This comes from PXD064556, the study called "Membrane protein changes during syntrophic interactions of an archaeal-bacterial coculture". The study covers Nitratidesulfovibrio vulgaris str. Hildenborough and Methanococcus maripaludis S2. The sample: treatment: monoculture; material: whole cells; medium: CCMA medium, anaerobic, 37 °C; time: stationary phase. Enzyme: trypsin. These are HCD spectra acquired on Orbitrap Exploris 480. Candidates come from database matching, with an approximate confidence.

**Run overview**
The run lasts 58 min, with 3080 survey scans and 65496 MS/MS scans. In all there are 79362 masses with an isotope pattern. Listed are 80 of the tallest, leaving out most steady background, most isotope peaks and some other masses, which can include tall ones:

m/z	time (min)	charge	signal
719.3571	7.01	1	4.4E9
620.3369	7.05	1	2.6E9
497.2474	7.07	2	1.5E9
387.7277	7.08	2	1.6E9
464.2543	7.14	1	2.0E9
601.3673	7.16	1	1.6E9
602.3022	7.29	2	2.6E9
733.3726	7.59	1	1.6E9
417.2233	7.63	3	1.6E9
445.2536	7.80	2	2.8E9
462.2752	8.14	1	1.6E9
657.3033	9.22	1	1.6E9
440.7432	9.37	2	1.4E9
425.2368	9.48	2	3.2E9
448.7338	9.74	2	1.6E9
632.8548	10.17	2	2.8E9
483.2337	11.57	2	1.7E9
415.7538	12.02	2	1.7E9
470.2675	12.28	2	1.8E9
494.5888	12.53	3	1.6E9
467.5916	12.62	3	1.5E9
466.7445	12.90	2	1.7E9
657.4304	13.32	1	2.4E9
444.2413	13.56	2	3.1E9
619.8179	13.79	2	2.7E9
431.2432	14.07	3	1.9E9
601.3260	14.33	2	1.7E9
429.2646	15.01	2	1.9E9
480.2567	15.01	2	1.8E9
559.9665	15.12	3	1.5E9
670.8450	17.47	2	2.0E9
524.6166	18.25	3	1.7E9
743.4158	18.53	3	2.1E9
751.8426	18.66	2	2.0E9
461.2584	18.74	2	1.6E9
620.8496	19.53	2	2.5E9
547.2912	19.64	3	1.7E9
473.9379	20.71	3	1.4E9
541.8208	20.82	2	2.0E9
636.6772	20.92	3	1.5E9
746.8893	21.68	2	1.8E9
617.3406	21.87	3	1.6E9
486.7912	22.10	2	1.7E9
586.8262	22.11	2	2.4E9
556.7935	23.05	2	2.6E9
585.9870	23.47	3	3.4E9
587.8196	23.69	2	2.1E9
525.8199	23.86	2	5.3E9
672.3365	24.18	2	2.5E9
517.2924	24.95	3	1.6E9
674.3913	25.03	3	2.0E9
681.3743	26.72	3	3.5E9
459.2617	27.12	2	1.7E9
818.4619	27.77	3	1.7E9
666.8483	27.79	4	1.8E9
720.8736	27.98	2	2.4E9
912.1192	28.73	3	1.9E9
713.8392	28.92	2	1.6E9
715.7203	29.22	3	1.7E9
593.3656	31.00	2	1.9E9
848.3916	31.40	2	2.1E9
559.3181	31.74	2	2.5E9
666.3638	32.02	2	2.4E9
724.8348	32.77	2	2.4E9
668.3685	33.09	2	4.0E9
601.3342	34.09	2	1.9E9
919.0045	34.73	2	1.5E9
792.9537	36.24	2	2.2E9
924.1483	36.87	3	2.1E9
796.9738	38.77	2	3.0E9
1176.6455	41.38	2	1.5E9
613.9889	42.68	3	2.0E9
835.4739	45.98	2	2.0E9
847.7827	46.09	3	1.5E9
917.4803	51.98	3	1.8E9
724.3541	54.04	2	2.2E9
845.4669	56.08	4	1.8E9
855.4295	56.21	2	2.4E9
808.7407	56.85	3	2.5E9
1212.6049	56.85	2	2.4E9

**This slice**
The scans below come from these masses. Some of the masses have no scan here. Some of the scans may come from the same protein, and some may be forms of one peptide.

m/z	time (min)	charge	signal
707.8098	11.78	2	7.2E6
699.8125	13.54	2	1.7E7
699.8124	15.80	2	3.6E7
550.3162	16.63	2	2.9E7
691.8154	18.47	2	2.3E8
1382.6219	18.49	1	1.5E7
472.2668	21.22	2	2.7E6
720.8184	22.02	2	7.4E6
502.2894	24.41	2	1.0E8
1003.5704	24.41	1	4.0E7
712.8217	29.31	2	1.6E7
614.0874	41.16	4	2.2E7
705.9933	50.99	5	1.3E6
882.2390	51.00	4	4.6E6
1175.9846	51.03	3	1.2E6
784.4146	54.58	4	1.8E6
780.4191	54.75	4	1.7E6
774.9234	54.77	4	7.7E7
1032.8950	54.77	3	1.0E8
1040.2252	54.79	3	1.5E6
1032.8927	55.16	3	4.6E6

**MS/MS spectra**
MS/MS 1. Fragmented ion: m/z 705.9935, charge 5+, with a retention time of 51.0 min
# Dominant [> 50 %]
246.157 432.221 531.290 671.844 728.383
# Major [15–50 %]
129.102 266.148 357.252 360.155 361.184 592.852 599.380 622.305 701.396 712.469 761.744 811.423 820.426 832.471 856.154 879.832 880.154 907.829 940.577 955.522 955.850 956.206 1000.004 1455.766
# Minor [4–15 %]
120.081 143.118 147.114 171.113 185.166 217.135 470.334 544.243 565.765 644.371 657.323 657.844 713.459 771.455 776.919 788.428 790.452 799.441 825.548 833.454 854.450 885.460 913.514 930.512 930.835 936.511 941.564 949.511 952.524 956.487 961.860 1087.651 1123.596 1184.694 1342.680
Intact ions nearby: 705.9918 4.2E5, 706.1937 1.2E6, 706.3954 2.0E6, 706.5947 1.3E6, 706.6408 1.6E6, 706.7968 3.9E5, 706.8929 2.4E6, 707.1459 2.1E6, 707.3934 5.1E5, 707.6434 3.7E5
Assignment: ITSKLIDVSSIEKIFQIDDHIVAATSGLVADAR (confidence 90%)
Annotation:
120.081: Imm-F
246.157: y2
266.148: y5^2
361.184: y3
432.221: y4
531.290: y5
644.371: y6
701.396: y7
761.744: b20^3
771.455: b7
788.428: y8
799.441: b21^3
832.471: b22^3
856.154: b23^3
879.832: b24^3
913.514: b25^3
1000.004: y19^2
Probably mixed in: ALTSHDDRFSLVLPSPFDLIELPLK, 4+, precursor 706.64. Ions: y1 147.114, y3 357.252, y4 470.334, y5 599.380, y7 825.548, y8 940.577, y10 1184.694, b12 1342.680, b13 1455.766

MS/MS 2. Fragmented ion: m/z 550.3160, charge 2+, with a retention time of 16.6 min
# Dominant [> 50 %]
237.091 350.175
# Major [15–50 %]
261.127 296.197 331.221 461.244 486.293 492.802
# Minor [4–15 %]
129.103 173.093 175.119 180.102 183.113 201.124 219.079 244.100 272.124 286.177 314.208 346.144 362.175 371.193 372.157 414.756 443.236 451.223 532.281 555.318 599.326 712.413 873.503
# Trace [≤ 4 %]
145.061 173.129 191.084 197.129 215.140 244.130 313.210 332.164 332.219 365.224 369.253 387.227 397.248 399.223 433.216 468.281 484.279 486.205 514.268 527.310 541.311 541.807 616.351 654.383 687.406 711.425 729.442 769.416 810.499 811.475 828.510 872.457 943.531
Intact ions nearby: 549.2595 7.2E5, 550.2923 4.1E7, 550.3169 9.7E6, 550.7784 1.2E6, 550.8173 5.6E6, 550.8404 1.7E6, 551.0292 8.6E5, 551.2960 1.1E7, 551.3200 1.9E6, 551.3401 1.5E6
Assignment: DGVVLAVDRR (confidence 99%)
Annotation:
145.061: a2
175.119: y1
244.130: a3
272.124: b3
313.210: y2-H2O
331.221: y2
365.224: y6^2
369.253: int. GVVL
371.193: b4
399.223: int. LAVD
414.756: y7^2
484.279: b5
492.802: y9^2
527.310: y4-H2O
541.311: prec-H2O^2
541.807: prec-NH3^2
555.318: b6
599.326: y5-NH3
616.351: y5
654.383: b7
711.425: y6-H2O
712.413: y6-NH3
729.442: y6
769.416: b8
810.499: y7-H2O
811.475: y7-NH3
828.510: y7

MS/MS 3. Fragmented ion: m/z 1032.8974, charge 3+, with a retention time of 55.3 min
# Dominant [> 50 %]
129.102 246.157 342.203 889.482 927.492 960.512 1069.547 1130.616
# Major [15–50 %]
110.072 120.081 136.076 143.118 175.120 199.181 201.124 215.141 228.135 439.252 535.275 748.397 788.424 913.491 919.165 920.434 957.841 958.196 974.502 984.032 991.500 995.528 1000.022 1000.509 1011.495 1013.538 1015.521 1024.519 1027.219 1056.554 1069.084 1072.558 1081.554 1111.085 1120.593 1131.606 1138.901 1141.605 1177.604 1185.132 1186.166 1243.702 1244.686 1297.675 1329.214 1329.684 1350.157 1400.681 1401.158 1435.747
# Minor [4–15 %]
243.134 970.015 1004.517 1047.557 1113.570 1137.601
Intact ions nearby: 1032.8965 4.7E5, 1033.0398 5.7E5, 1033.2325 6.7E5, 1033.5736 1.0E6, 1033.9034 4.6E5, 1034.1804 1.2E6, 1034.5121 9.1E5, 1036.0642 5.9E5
Against scan 1, the neutral mass is about 429.26 Da lighter. The peaks in common include scan 1's y2, y8 and y19^2. Moved by the same mass: that scan's b7 to 342.203 (b3 here).
Assignment: LIDVSSIEKIFQIDDHIVAATSGLVADAR (confidence 99%)
Annotation:
110.072: Imm-H
120.081: Imm-F
175.120: y1
199.181: a2
201.124: int. SI
215.141: int. IE-CO
243.134: int. IE
246.157: y2
342.203: b3
748.397: y15^2
788.424: y8
889.482: y9
919.165: y26^3
927.492: b16^2
960.512: y10
984.032: b17^2
991.500: y19-NH3^2
1000.022: y19^2
1013.538: y11-H2O
1027.219: prec-NH3^3
1047.557: y20-H2O^2
1056.554: y20^2
1069.084: b19^2
1120.593: y21^2
1130.616: y12
1185.132: y22^2
1243.702: y13
1435.747: y27^2

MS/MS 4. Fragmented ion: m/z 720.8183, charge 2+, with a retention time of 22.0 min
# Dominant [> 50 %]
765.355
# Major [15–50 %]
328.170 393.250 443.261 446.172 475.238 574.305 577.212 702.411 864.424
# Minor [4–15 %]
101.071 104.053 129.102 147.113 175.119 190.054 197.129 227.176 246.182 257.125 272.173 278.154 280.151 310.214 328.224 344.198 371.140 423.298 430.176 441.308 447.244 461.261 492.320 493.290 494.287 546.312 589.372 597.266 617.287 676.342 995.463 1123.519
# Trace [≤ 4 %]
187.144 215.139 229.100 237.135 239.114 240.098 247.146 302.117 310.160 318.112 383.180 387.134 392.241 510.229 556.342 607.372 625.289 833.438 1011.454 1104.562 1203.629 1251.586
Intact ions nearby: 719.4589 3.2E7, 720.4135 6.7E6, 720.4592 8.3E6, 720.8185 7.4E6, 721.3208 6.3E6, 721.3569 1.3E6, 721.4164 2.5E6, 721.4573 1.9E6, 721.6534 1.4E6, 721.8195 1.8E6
Assignment: [Acetyl]-M[Oxidation]QQMVPASGYDR (confidence 99%)
Annotation:
101.071: Imm-Q
104.053: Imm-M
175.119: y1
190.054: b1
318.112: b2
328.170: int. MVP
383.180: y7^2
446.172: b3
510.229: y4
577.212: b4
597.266: y5
617.287: y11-H2O^2
765.355: y7
864.424: y8
995.463: y9
1123.519: y10
1251.586: y11

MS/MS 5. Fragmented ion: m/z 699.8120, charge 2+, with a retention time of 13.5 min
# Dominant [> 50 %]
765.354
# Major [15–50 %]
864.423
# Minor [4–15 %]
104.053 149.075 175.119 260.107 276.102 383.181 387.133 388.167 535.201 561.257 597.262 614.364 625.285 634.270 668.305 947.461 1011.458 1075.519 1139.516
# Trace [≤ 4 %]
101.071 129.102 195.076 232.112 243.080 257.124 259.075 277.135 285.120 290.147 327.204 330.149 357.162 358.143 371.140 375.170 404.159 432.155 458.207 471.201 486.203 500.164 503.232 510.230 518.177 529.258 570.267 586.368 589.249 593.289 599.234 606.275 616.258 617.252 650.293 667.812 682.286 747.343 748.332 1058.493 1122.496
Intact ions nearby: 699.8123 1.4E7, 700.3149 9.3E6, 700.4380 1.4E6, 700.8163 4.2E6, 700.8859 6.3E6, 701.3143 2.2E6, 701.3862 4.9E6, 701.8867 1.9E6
Against scan 4, this peptide measures about 42.01 Da lighter. Recurring here: scan 4's y1, y4, y5, y7, y7^2 and y8. Moved by the same mass: scan 4's b4 to 535.201.
Assignment: MQQM[Oxidation]VPASGYDR (confidence 99%)
Annotation:
101.071: Imm-Q
104.053: Imm-M
175.119: y1
232.112: a2
243.080: b2-NH3
257.124: int. QQ
260.107: b2
276.102: int. QM[Oxidation]
290.147: y2
371.140: b3-NH3
375.170: int. QM[Oxidation]V
383.181: y7^2
388.167: b3
404.159: int. QQM[Oxidation]
471.201: b4-CH4SO
503.232: int. QQM[Oxidation]V
510.230: y4
518.177: b4-NH3
535.201: b4
561.257: y10-H2O^2
570.267: y10^2
597.262: y5
606.275: a5
616.258: b5-H2O
625.285: y11-H2O^2
634.270: b5
650.293: y6-H2O
667.812: prec-CH4SO^2
668.305: y6
747.343: y7-H2O
748.332: y7-NH3
765.354: y7
864.423: y8
947.461: y9-CH4SO
1011.458: y9
1075.519: y10-CH4SO
1122.496: y10-NH3
1139.516: y10

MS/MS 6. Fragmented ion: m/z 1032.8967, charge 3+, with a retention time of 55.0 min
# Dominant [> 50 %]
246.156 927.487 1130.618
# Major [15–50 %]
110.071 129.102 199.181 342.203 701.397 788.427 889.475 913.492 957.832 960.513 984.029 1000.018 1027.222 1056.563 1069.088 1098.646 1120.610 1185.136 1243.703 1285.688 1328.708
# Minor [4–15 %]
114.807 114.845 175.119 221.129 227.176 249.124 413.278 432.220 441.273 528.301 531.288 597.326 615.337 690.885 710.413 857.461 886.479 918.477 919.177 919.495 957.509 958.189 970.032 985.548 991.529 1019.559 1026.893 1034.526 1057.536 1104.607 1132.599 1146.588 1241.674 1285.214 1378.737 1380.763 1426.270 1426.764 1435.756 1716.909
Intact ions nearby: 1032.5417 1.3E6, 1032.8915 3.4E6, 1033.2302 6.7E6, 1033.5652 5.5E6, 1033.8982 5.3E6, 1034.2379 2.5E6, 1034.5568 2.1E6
Same precursor as scan 3 and at about the same time. Shared peaks include that scan's y10, y12, y13, y19^2, y20^2, y21^2, y22^2 and y27^2.
Assignment: LIDVSSIEKIFQIDDHIVAATSGLVADAR (confidence 99%)
Annotation:
110.071: Imm-H
175.119: y1
199.181: a2
227.176: b2
246.156: y2
342.203: b3
413.278: a4
432.220: y4
441.273: b4
528.301: b5
531.288: y5
597.326: b6-H2O
615.337: b6
690.885: y14^2
701.397: y7
710.413: b7-H2O
788.427: y8
857.461: b8
889.475: y9
918.477: b16-H2O^2
927.487: b16^2
957.509: y27^3
960.513: y10
984.029: b17^2
985.548: b9
1000.018: y19^2
1026.893: prec-H2O^3
1027.222: prec-NH3^3
1056.563: y20^2
1069.088: b19^2
1098.646: b10
1104.607: b20^2
1120.610: y21^2
1130.618: y12
1185.136: y22^2
1241.674: y23^2
1243.703: y13
1328.708: y25^2
1380.763: y14
1426.270: b27^2
1426.764: b27^2 iso1
1435.756: y27^2
1716.909: b15

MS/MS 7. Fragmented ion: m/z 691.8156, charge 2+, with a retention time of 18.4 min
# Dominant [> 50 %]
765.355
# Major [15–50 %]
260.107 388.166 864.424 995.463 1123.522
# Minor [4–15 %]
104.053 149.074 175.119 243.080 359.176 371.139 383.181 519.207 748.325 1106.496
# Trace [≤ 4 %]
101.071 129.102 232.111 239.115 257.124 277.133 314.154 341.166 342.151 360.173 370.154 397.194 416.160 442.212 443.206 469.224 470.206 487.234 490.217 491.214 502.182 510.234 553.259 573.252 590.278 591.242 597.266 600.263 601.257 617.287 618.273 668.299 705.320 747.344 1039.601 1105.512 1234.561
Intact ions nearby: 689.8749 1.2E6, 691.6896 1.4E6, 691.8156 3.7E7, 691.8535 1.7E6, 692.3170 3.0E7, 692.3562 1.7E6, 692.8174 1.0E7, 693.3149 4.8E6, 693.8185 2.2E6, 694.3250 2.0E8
Against scan 5, the neutral mass is about 15.99 Da lighter. Shared peaks include scan 5's b3, y1, y4, y5, y6, y7, y7^2 and y8. Moved by the same mass: scan 5's b4 to 519.207, b5 to 618.273, y9 to 995.463, y10 to 1123.522.
Assignment: MQQMVPASGYDR (confidence 99%)
Annotation:
101.071: Imm-Q
104.053: Imm-M
175.119: y1
232.111: a2
243.080: b2-NH3
257.124: int. QQ
260.107: b2
359.176: int. QMV
360.173: a3
370.154: b3-H2O
371.139: b3-NH3
383.181: y7^2
388.166: b3
487.234: int. QQMV
491.214: a4
502.182: b4-NH3
510.234: y4
519.207: b4
553.259: y10-H2O^2
590.278: a5
591.242: int. PASGYD
597.266: y5
600.263: b5-H2O
617.287: y11-H2O^2
618.273: b5
668.299: y6
747.344: y7-H2O
748.325: y7-NH3
765.355: y7
864.424: y8
995.463: y9
1105.512: y10-H2O
1106.496: y10-NH3
1123.522: y10
1234.561: y11-NH3

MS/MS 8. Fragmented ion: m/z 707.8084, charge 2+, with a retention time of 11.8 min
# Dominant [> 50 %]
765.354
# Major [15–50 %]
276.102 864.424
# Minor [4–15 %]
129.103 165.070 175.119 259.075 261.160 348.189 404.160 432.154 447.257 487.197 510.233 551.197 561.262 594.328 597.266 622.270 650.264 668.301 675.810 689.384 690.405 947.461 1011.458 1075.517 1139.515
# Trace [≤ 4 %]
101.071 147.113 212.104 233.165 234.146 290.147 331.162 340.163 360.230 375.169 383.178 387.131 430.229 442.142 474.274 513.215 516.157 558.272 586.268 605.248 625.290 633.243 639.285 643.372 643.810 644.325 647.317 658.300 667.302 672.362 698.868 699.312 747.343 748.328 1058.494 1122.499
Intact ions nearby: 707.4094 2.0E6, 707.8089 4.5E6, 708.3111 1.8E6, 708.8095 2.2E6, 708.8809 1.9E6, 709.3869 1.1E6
Relative to scan 5, this peptide measures about 15.99 Da heavier. The peaks in common include that scan's y4, y5, y6, y7, y7^2, y8, y9 and y10. Shifted by that mass: scan 5's b2 to 276.102, b3 to 404.160, b4 to 551.197, b5 to 650.264.
Assignment: M[Oxidation]QQM[Oxidation]VPASGYDR (confidence 99%)
Annotation:
101.071: Imm-Q
175.119: y1
212.104: b2-CH4SO
259.075: b2-NH3
276.102: b2
290.147: y2
340.163: b3-CH4SO
375.169: int. QM[Oxidation]V
383.178: y7^2
387.131: b3-NH3
404.160: b3
487.197: b4-CH4SO
510.233: y4
551.197: b4
561.262: y10-H2O^2
586.268: b5-CH4SO
597.266: y5
622.270: a5
625.290: y11-H2O^2
633.243: b5-NH3
650.264: b5
668.301: y6
675.810: prec-CH4SO^2
747.343: y7-H2O
748.328: y7-NH3
765.354: y7
864.424: y8
947.461: y9-CH4SO
1011.458: y9
1075.517: y10-CH4SO
1122.499: y10-NH3
1139.515: y10

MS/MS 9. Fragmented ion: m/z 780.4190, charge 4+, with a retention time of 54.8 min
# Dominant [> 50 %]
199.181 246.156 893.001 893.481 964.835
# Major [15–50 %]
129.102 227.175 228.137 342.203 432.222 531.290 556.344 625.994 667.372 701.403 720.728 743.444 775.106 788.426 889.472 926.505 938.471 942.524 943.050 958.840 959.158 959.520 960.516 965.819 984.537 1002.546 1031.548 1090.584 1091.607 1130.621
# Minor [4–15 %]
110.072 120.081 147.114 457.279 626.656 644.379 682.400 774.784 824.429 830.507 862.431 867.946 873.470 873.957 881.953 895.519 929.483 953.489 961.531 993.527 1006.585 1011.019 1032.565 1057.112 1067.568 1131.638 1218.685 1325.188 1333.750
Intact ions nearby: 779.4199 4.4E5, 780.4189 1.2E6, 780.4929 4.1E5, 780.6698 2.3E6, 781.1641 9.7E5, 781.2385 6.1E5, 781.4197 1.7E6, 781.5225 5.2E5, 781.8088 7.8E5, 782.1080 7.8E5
Against scan 3, this peptide measures about 21.98 Da heavier. The peaks in common include that scan's b3, y2, y8, y9, y10 and y12. Shifted by that mass, divided by the ion's charge: that scan's b16^2 to 938.471, y19^2 to 1011.019.
Assignment: LIDVSSIEKIFQIDDHIVAATSGLVADAR, carrying a sodium ion in place of a proton (+21.982 Da) at an undetermined site (confidence 90%)
Annotation:
110.072: Imm-H
120.081: Imm-F
199.181: a2
227.175: b2
246.156: y2
342.203: b3
432.222: y4
531.290: y5
625.994: b16^3
644.379: y6
701.403: y7
788.426: y8
889.472: y9
893.481: y25^3
929.483: b16-H2O^2
938.471: b16^2
960.516: y10
964.835: y27^3
1011.019: y19^2
1031.548: y11
1067.568: y20^2
1130.621: y12

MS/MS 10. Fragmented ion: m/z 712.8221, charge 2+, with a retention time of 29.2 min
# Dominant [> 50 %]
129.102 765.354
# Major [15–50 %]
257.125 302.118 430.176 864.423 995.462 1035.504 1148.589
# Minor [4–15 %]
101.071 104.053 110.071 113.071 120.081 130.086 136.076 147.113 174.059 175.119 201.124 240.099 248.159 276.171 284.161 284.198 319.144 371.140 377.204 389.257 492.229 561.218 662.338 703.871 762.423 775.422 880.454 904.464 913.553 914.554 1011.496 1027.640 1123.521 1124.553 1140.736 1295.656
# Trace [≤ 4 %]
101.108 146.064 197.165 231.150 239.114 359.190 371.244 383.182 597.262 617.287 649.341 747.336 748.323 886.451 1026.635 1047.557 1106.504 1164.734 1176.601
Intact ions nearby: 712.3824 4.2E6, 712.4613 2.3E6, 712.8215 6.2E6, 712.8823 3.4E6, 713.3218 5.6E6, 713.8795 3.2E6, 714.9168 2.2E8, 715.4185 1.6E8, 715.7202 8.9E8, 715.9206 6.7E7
Relative to scan 4, this peptide measures about 15.99 Da lighter. The peaks in common include scan 4's y1, y5, y7, y7^2, y8, y9 and y10. Moved by the same mass: that scan's b1 to 174.059, b2 to 302.118, b3 to 430.176, b4 to 561.218.
Assignment: [Acetyl]-MQQMVPASGYDR (confidence 99%)
Annotation:
101.071: Imm-Q
104.053: Imm-M
136.076: Imm-Y
146.064: a1
174.059: b1
175.119: y1
257.125: int. QQ
302.118: b2
383.182: y7^2
430.176: b3
561.218: b4
597.262: y5
617.287: y11-H2O^2
747.336: y7-H2O
748.323: y7-NH3
765.354: y7
864.423: y8
995.462: y9
1106.504: y10-NH3
1123.521: y10
Probably mixed in: KFLMEIGIDETK, 2+, precursor 712.38. Ions: y1 147.113, y2 248.159, b2 276.171, y3 377.204, b3 389.257, y4 492.229, b5 649.341, y6 662.338, b6 762.423, y7 775.422, y8 904.464, y9 1035.504, b9 1047.557, y10 1148.589, b10 1176.601, y11 1295.656

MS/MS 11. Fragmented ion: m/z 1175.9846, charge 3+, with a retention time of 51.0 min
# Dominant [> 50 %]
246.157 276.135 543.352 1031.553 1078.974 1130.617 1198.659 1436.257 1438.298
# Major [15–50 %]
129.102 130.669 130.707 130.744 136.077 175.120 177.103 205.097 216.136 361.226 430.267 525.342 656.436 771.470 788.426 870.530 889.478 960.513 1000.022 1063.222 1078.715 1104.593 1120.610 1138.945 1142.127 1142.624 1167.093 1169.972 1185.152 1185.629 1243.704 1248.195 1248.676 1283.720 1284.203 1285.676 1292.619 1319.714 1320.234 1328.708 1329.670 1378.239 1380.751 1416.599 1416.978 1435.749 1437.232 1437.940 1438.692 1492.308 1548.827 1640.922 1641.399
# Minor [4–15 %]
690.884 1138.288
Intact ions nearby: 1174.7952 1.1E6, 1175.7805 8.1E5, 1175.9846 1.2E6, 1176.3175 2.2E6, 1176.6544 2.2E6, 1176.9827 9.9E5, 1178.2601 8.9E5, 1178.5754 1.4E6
The same neutral mass as scan 1, in a different charge state and at about the same time. The peaks in common include that scan's b7, y2, y8 and y19^2.
Assignment: ITSKLIDVSSIEKIFQIDDHIVAATSGLVADAR (confidence 99%)
Annotation:
175.120: y1
216.136: int. SK
246.157: y2
276.135: int. FQ
430.267: b4
525.342: b5-H2O
543.352: b5
656.436: b6
690.884: y14^2
771.470: b7
788.426: y8
870.530: b8
889.478: y9
960.513: y10
1000.022: y19^2
1031.553: y11
1120.610: y21^2
1130.617: y12
1138.288: y32^3
1142.127: b20^2
1142.624: b20^2 iso1
1169.972: prec-H2O^3
1198.659: b21^2
1243.704: y13
1248.195: b22^2
1283.720: b23^2
1319.714: y25-H2O^2
1328.708: y25^2
1378.239: y26^2
1380.751: y14
1435.749: y27^2
1436.257: y27^2 iso1
1492.308: y28^2
1548.827: y29^2

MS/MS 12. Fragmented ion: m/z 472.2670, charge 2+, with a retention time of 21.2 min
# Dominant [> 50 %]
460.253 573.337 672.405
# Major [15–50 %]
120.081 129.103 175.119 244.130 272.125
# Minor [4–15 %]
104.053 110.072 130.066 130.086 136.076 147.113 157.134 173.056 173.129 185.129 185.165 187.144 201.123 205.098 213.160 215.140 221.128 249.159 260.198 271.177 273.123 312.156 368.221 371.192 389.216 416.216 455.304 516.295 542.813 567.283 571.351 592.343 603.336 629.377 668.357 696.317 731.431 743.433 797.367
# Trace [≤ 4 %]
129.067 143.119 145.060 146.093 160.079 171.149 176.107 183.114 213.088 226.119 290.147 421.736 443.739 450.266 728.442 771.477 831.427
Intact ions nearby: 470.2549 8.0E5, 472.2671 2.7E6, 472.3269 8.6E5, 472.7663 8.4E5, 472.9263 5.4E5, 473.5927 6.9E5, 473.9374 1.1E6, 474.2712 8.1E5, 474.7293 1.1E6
Relative to scan 2, this peptide measures about 156.10 Da lighter. The peaks in common include that scan's b3, b4 and y1. Moved by the same mass: that scan's y5 to 460.253 (y4 here), y6 to 573.337 (y5 here), y7 to 672.405 (y6 here).
Assignment: DGVVLAVDR (confidence 99%)
Annotation:
145.060: a2
157.134: int. LA-CO
173.056: b2
175.119: y1
185.129: int. LA
185.165: int. VL-CO
213.160: int. VL
244.130: a3
272.125: b3
273.123: y2-NH3
290.147: y2
371.192: b4
389.216: y3
460.253: y4
573.337: y5
672.405: y6
771.477: y7

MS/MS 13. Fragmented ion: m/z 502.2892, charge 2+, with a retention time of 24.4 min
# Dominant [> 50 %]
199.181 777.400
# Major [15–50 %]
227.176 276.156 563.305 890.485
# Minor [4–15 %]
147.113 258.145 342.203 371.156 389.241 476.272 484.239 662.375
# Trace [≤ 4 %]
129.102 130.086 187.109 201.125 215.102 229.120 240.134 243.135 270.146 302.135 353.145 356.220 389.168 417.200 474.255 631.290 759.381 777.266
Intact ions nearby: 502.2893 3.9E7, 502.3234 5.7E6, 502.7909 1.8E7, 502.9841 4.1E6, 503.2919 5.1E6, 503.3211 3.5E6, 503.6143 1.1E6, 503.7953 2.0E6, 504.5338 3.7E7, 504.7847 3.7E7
Assignment: LIDVSSIEK (confidence 99%)
Annotation:
129.102: y1-H2O
130.086: y1-NH3
147.113: y1
187.109: int. VS
199.181: a2
201.125: int. SI
215.102: int. DV
227.176: b2
229.120: int. ID
243.135: int. IE
258.145: y2-H2O
276.156: y2
302.135: int. DVS
342.203: b3
389.168: int. DVSS
389.241: y3
417.200: int. SSIE
476.272: y4
563.305: y5
662.375: y6
777.400: y7
890.485: y8

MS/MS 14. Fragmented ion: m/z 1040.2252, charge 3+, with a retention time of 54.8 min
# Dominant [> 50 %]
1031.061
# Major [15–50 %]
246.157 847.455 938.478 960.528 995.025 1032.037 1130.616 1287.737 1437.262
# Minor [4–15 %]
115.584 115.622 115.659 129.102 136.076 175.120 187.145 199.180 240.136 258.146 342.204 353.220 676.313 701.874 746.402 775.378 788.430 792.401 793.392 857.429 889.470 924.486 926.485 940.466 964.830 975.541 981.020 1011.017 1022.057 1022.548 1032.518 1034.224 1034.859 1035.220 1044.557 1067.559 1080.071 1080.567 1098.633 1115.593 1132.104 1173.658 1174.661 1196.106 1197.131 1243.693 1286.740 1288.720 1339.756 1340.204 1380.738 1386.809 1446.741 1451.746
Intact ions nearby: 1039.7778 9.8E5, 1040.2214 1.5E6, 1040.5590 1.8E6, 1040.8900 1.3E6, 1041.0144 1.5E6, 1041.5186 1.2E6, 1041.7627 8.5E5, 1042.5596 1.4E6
The same neutral mass as scan 9, at another charge and at about the same time. A modification may sit on another residue here, which would move the fragments between the two sites. Recurring here: that scan's y2, y8, y9, y10, y12, y19^2, y20^2 and y27^3.
Assignment: LIDVSSIEKIFQIDDHIVAATSGLVADAR + a sodium ion in place of a proton (+21.982 Da) (site open) (confidence 90%)
Annotation:
175.120: y1
199.180: a2
240.136: int. SGL-H2O
246.157: y2
258.146: int. SGL
342.204: b3
788.430: y8
889.470: y9
926.485: y26^3
938.478: b16^2
960.528: y10
964.830: y27^3
995.025: b17^2
1011.017: y19^2
1034.224: prec-H2O^3
1044.557: b18^2
1067.559: y20^2
1080.071: b19^2
1080.567: b19^2 iso1
1098.633: b10
1115.593: b20^2
1130.616: y12
1196.106: y22^2
1243.693: y13
1380.738: y14
1437.262: b27^2
1446.741: y27^2

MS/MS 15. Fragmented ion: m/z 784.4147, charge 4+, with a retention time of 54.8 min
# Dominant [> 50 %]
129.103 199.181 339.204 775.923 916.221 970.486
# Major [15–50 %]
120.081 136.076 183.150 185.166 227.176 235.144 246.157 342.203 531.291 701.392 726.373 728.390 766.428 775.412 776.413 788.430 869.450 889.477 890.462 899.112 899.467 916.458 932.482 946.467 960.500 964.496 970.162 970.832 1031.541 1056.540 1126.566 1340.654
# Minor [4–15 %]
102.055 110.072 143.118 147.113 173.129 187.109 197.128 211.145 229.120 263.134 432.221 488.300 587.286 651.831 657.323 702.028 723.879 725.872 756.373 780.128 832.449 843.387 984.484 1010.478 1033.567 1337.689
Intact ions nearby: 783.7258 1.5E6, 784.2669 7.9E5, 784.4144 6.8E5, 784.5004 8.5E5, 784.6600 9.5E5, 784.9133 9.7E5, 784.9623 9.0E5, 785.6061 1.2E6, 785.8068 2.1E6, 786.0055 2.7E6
Assignment: LIDVSSIEKIFQIDDHIVAATSGLVADAR, carrying a potassium ion in place of a proton (+37.956 Da) at an undetermined site (confidence 40%)
Annotation:
110.072: Imm-H
120.081: Imm-F
199.181: a2
227.176: b2
246.157: y2
342.203: b3
432.221: y4
531.291: y5
701.392: y7
702.028: b18^3
788.430: y8
889.477: y9
946.467: b16^2
960.500: y10
970.162: y27^3
1031.541: y11

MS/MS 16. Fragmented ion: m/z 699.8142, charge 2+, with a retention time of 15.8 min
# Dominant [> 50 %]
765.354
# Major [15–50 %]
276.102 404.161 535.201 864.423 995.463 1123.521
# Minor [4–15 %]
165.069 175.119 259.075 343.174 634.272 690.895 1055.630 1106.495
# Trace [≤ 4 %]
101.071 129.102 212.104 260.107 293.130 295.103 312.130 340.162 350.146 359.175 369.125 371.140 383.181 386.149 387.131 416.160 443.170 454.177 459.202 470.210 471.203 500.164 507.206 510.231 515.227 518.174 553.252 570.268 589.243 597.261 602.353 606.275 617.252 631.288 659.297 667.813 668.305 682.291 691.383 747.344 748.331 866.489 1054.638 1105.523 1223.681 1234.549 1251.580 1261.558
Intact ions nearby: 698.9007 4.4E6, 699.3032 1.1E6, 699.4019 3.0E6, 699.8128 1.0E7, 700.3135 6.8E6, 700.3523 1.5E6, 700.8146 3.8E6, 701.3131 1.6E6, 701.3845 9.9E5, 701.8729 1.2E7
The same precursor as scan 5, but 2 min later. A modification may sit on another residue here, which would move the fragments between the two sites. Shared peaks include scan 5's b5, y1, y4, y5, y6, y7, y7^2 and y8.
Assignment: M[Oxidation]QQMVPASGYDR (confidence 99%)
Annotation:
101.071: Imm-Q
175.119: y1
212.104: b2-CH4SO
259.075: b2-NH3
260.107: int. QM
276.102: b2
340.162: b3-CH4SO
359.175: int. QMV
383.181: y7^2
386.149: b3-H2O
387.131: b3-NH3
404.161: b3
471.203: b4-CH4SO
507.206: a4
510.231: y4
518.174: b4-NH3
535.201: b4
570.268: b5-CH4SO
597.261: y5
606.275: a5
634.272: b5
667.813: prec-CH4SO^2
668.305: y6
747.344: y7-H2O
748.331: y7-NH3
765.354: y7
864.423: y8
995.463: y9
1106.495: y10-NH3
1123.521: y10
1234.549: y11-NH3
1251.580: y11

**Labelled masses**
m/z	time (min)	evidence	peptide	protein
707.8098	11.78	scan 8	M[Oxidation]QQM[Oxidation]VPASGYDR	psmA
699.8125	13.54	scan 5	MQQM[Oxidation]VPASGYDR	psmA
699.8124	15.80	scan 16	M[Oxidation]QQMVPASGYDR	psmA
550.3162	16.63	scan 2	DGVVLAVDRR	psmA
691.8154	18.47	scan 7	MQQMVPASGYDR	psmA
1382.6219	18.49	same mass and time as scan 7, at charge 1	MQQMVPASGYDR	psmA
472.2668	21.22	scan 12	DGVVLAVDR	psmA
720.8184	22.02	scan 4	[Acetyl]-M[Oxidation]QQMVPASGYDR	psmA
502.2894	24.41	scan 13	LIDVSSIEK	psmA
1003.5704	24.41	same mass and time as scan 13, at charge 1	LIDVSSIEK	psmA
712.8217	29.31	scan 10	[Acetyl]-MQQMVPASGYDR	psmA
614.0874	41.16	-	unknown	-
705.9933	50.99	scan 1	ITSKLIDVSSIEKIFQIDDHIVAATSGLVADAR	psmA
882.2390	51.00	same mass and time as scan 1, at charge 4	ITSKLIDVSSIEKIFQIDDHIVAATSGLVADAR	psmA
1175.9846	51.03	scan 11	ITSKLIDVSSIEKIFQIDDHIVAATSGLVADAR	psmA
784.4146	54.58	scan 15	LIDVSSIEKIFQIDDHIVAATSGLVADAR with a potassium ion in place of a proton (+37.956 Da) (unlocalised) (only a guess)	psmA, if the peptide is right
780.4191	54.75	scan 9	LIDVSSIEKIFQIDDHIVAATSGLVADAR with a sodium ion in place of a proton (+21.982 Da) (unlocalised)	psmA
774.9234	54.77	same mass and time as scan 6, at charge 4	LIDVSSIEKIFQIDDHIVAATSGLVADAR	psmA
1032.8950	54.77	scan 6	LIDVSSIEKIFQIDDHIVAATSGLVADAR	psmA
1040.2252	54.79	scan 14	LIDVSSIEKIFQIDDHIVAATSGLVADAR with a sodium ion in place of a proton (+21.982 Da); the site is not settled	psmA
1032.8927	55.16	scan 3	LIDVSSIEKIFQIDDHIVAATSGLVADAR	psmA

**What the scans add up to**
- Scans 1, 2, 3, 4, 5, 6, 7, 8, 9, 10, 11, 12, 13, 14 and 16: 6 peptides of Proteasome subunit alpha (psmA, Q6M0L9). These scans cover residues 1-12 and 46-88 of its 259 residues. Scan 15 may belong here too.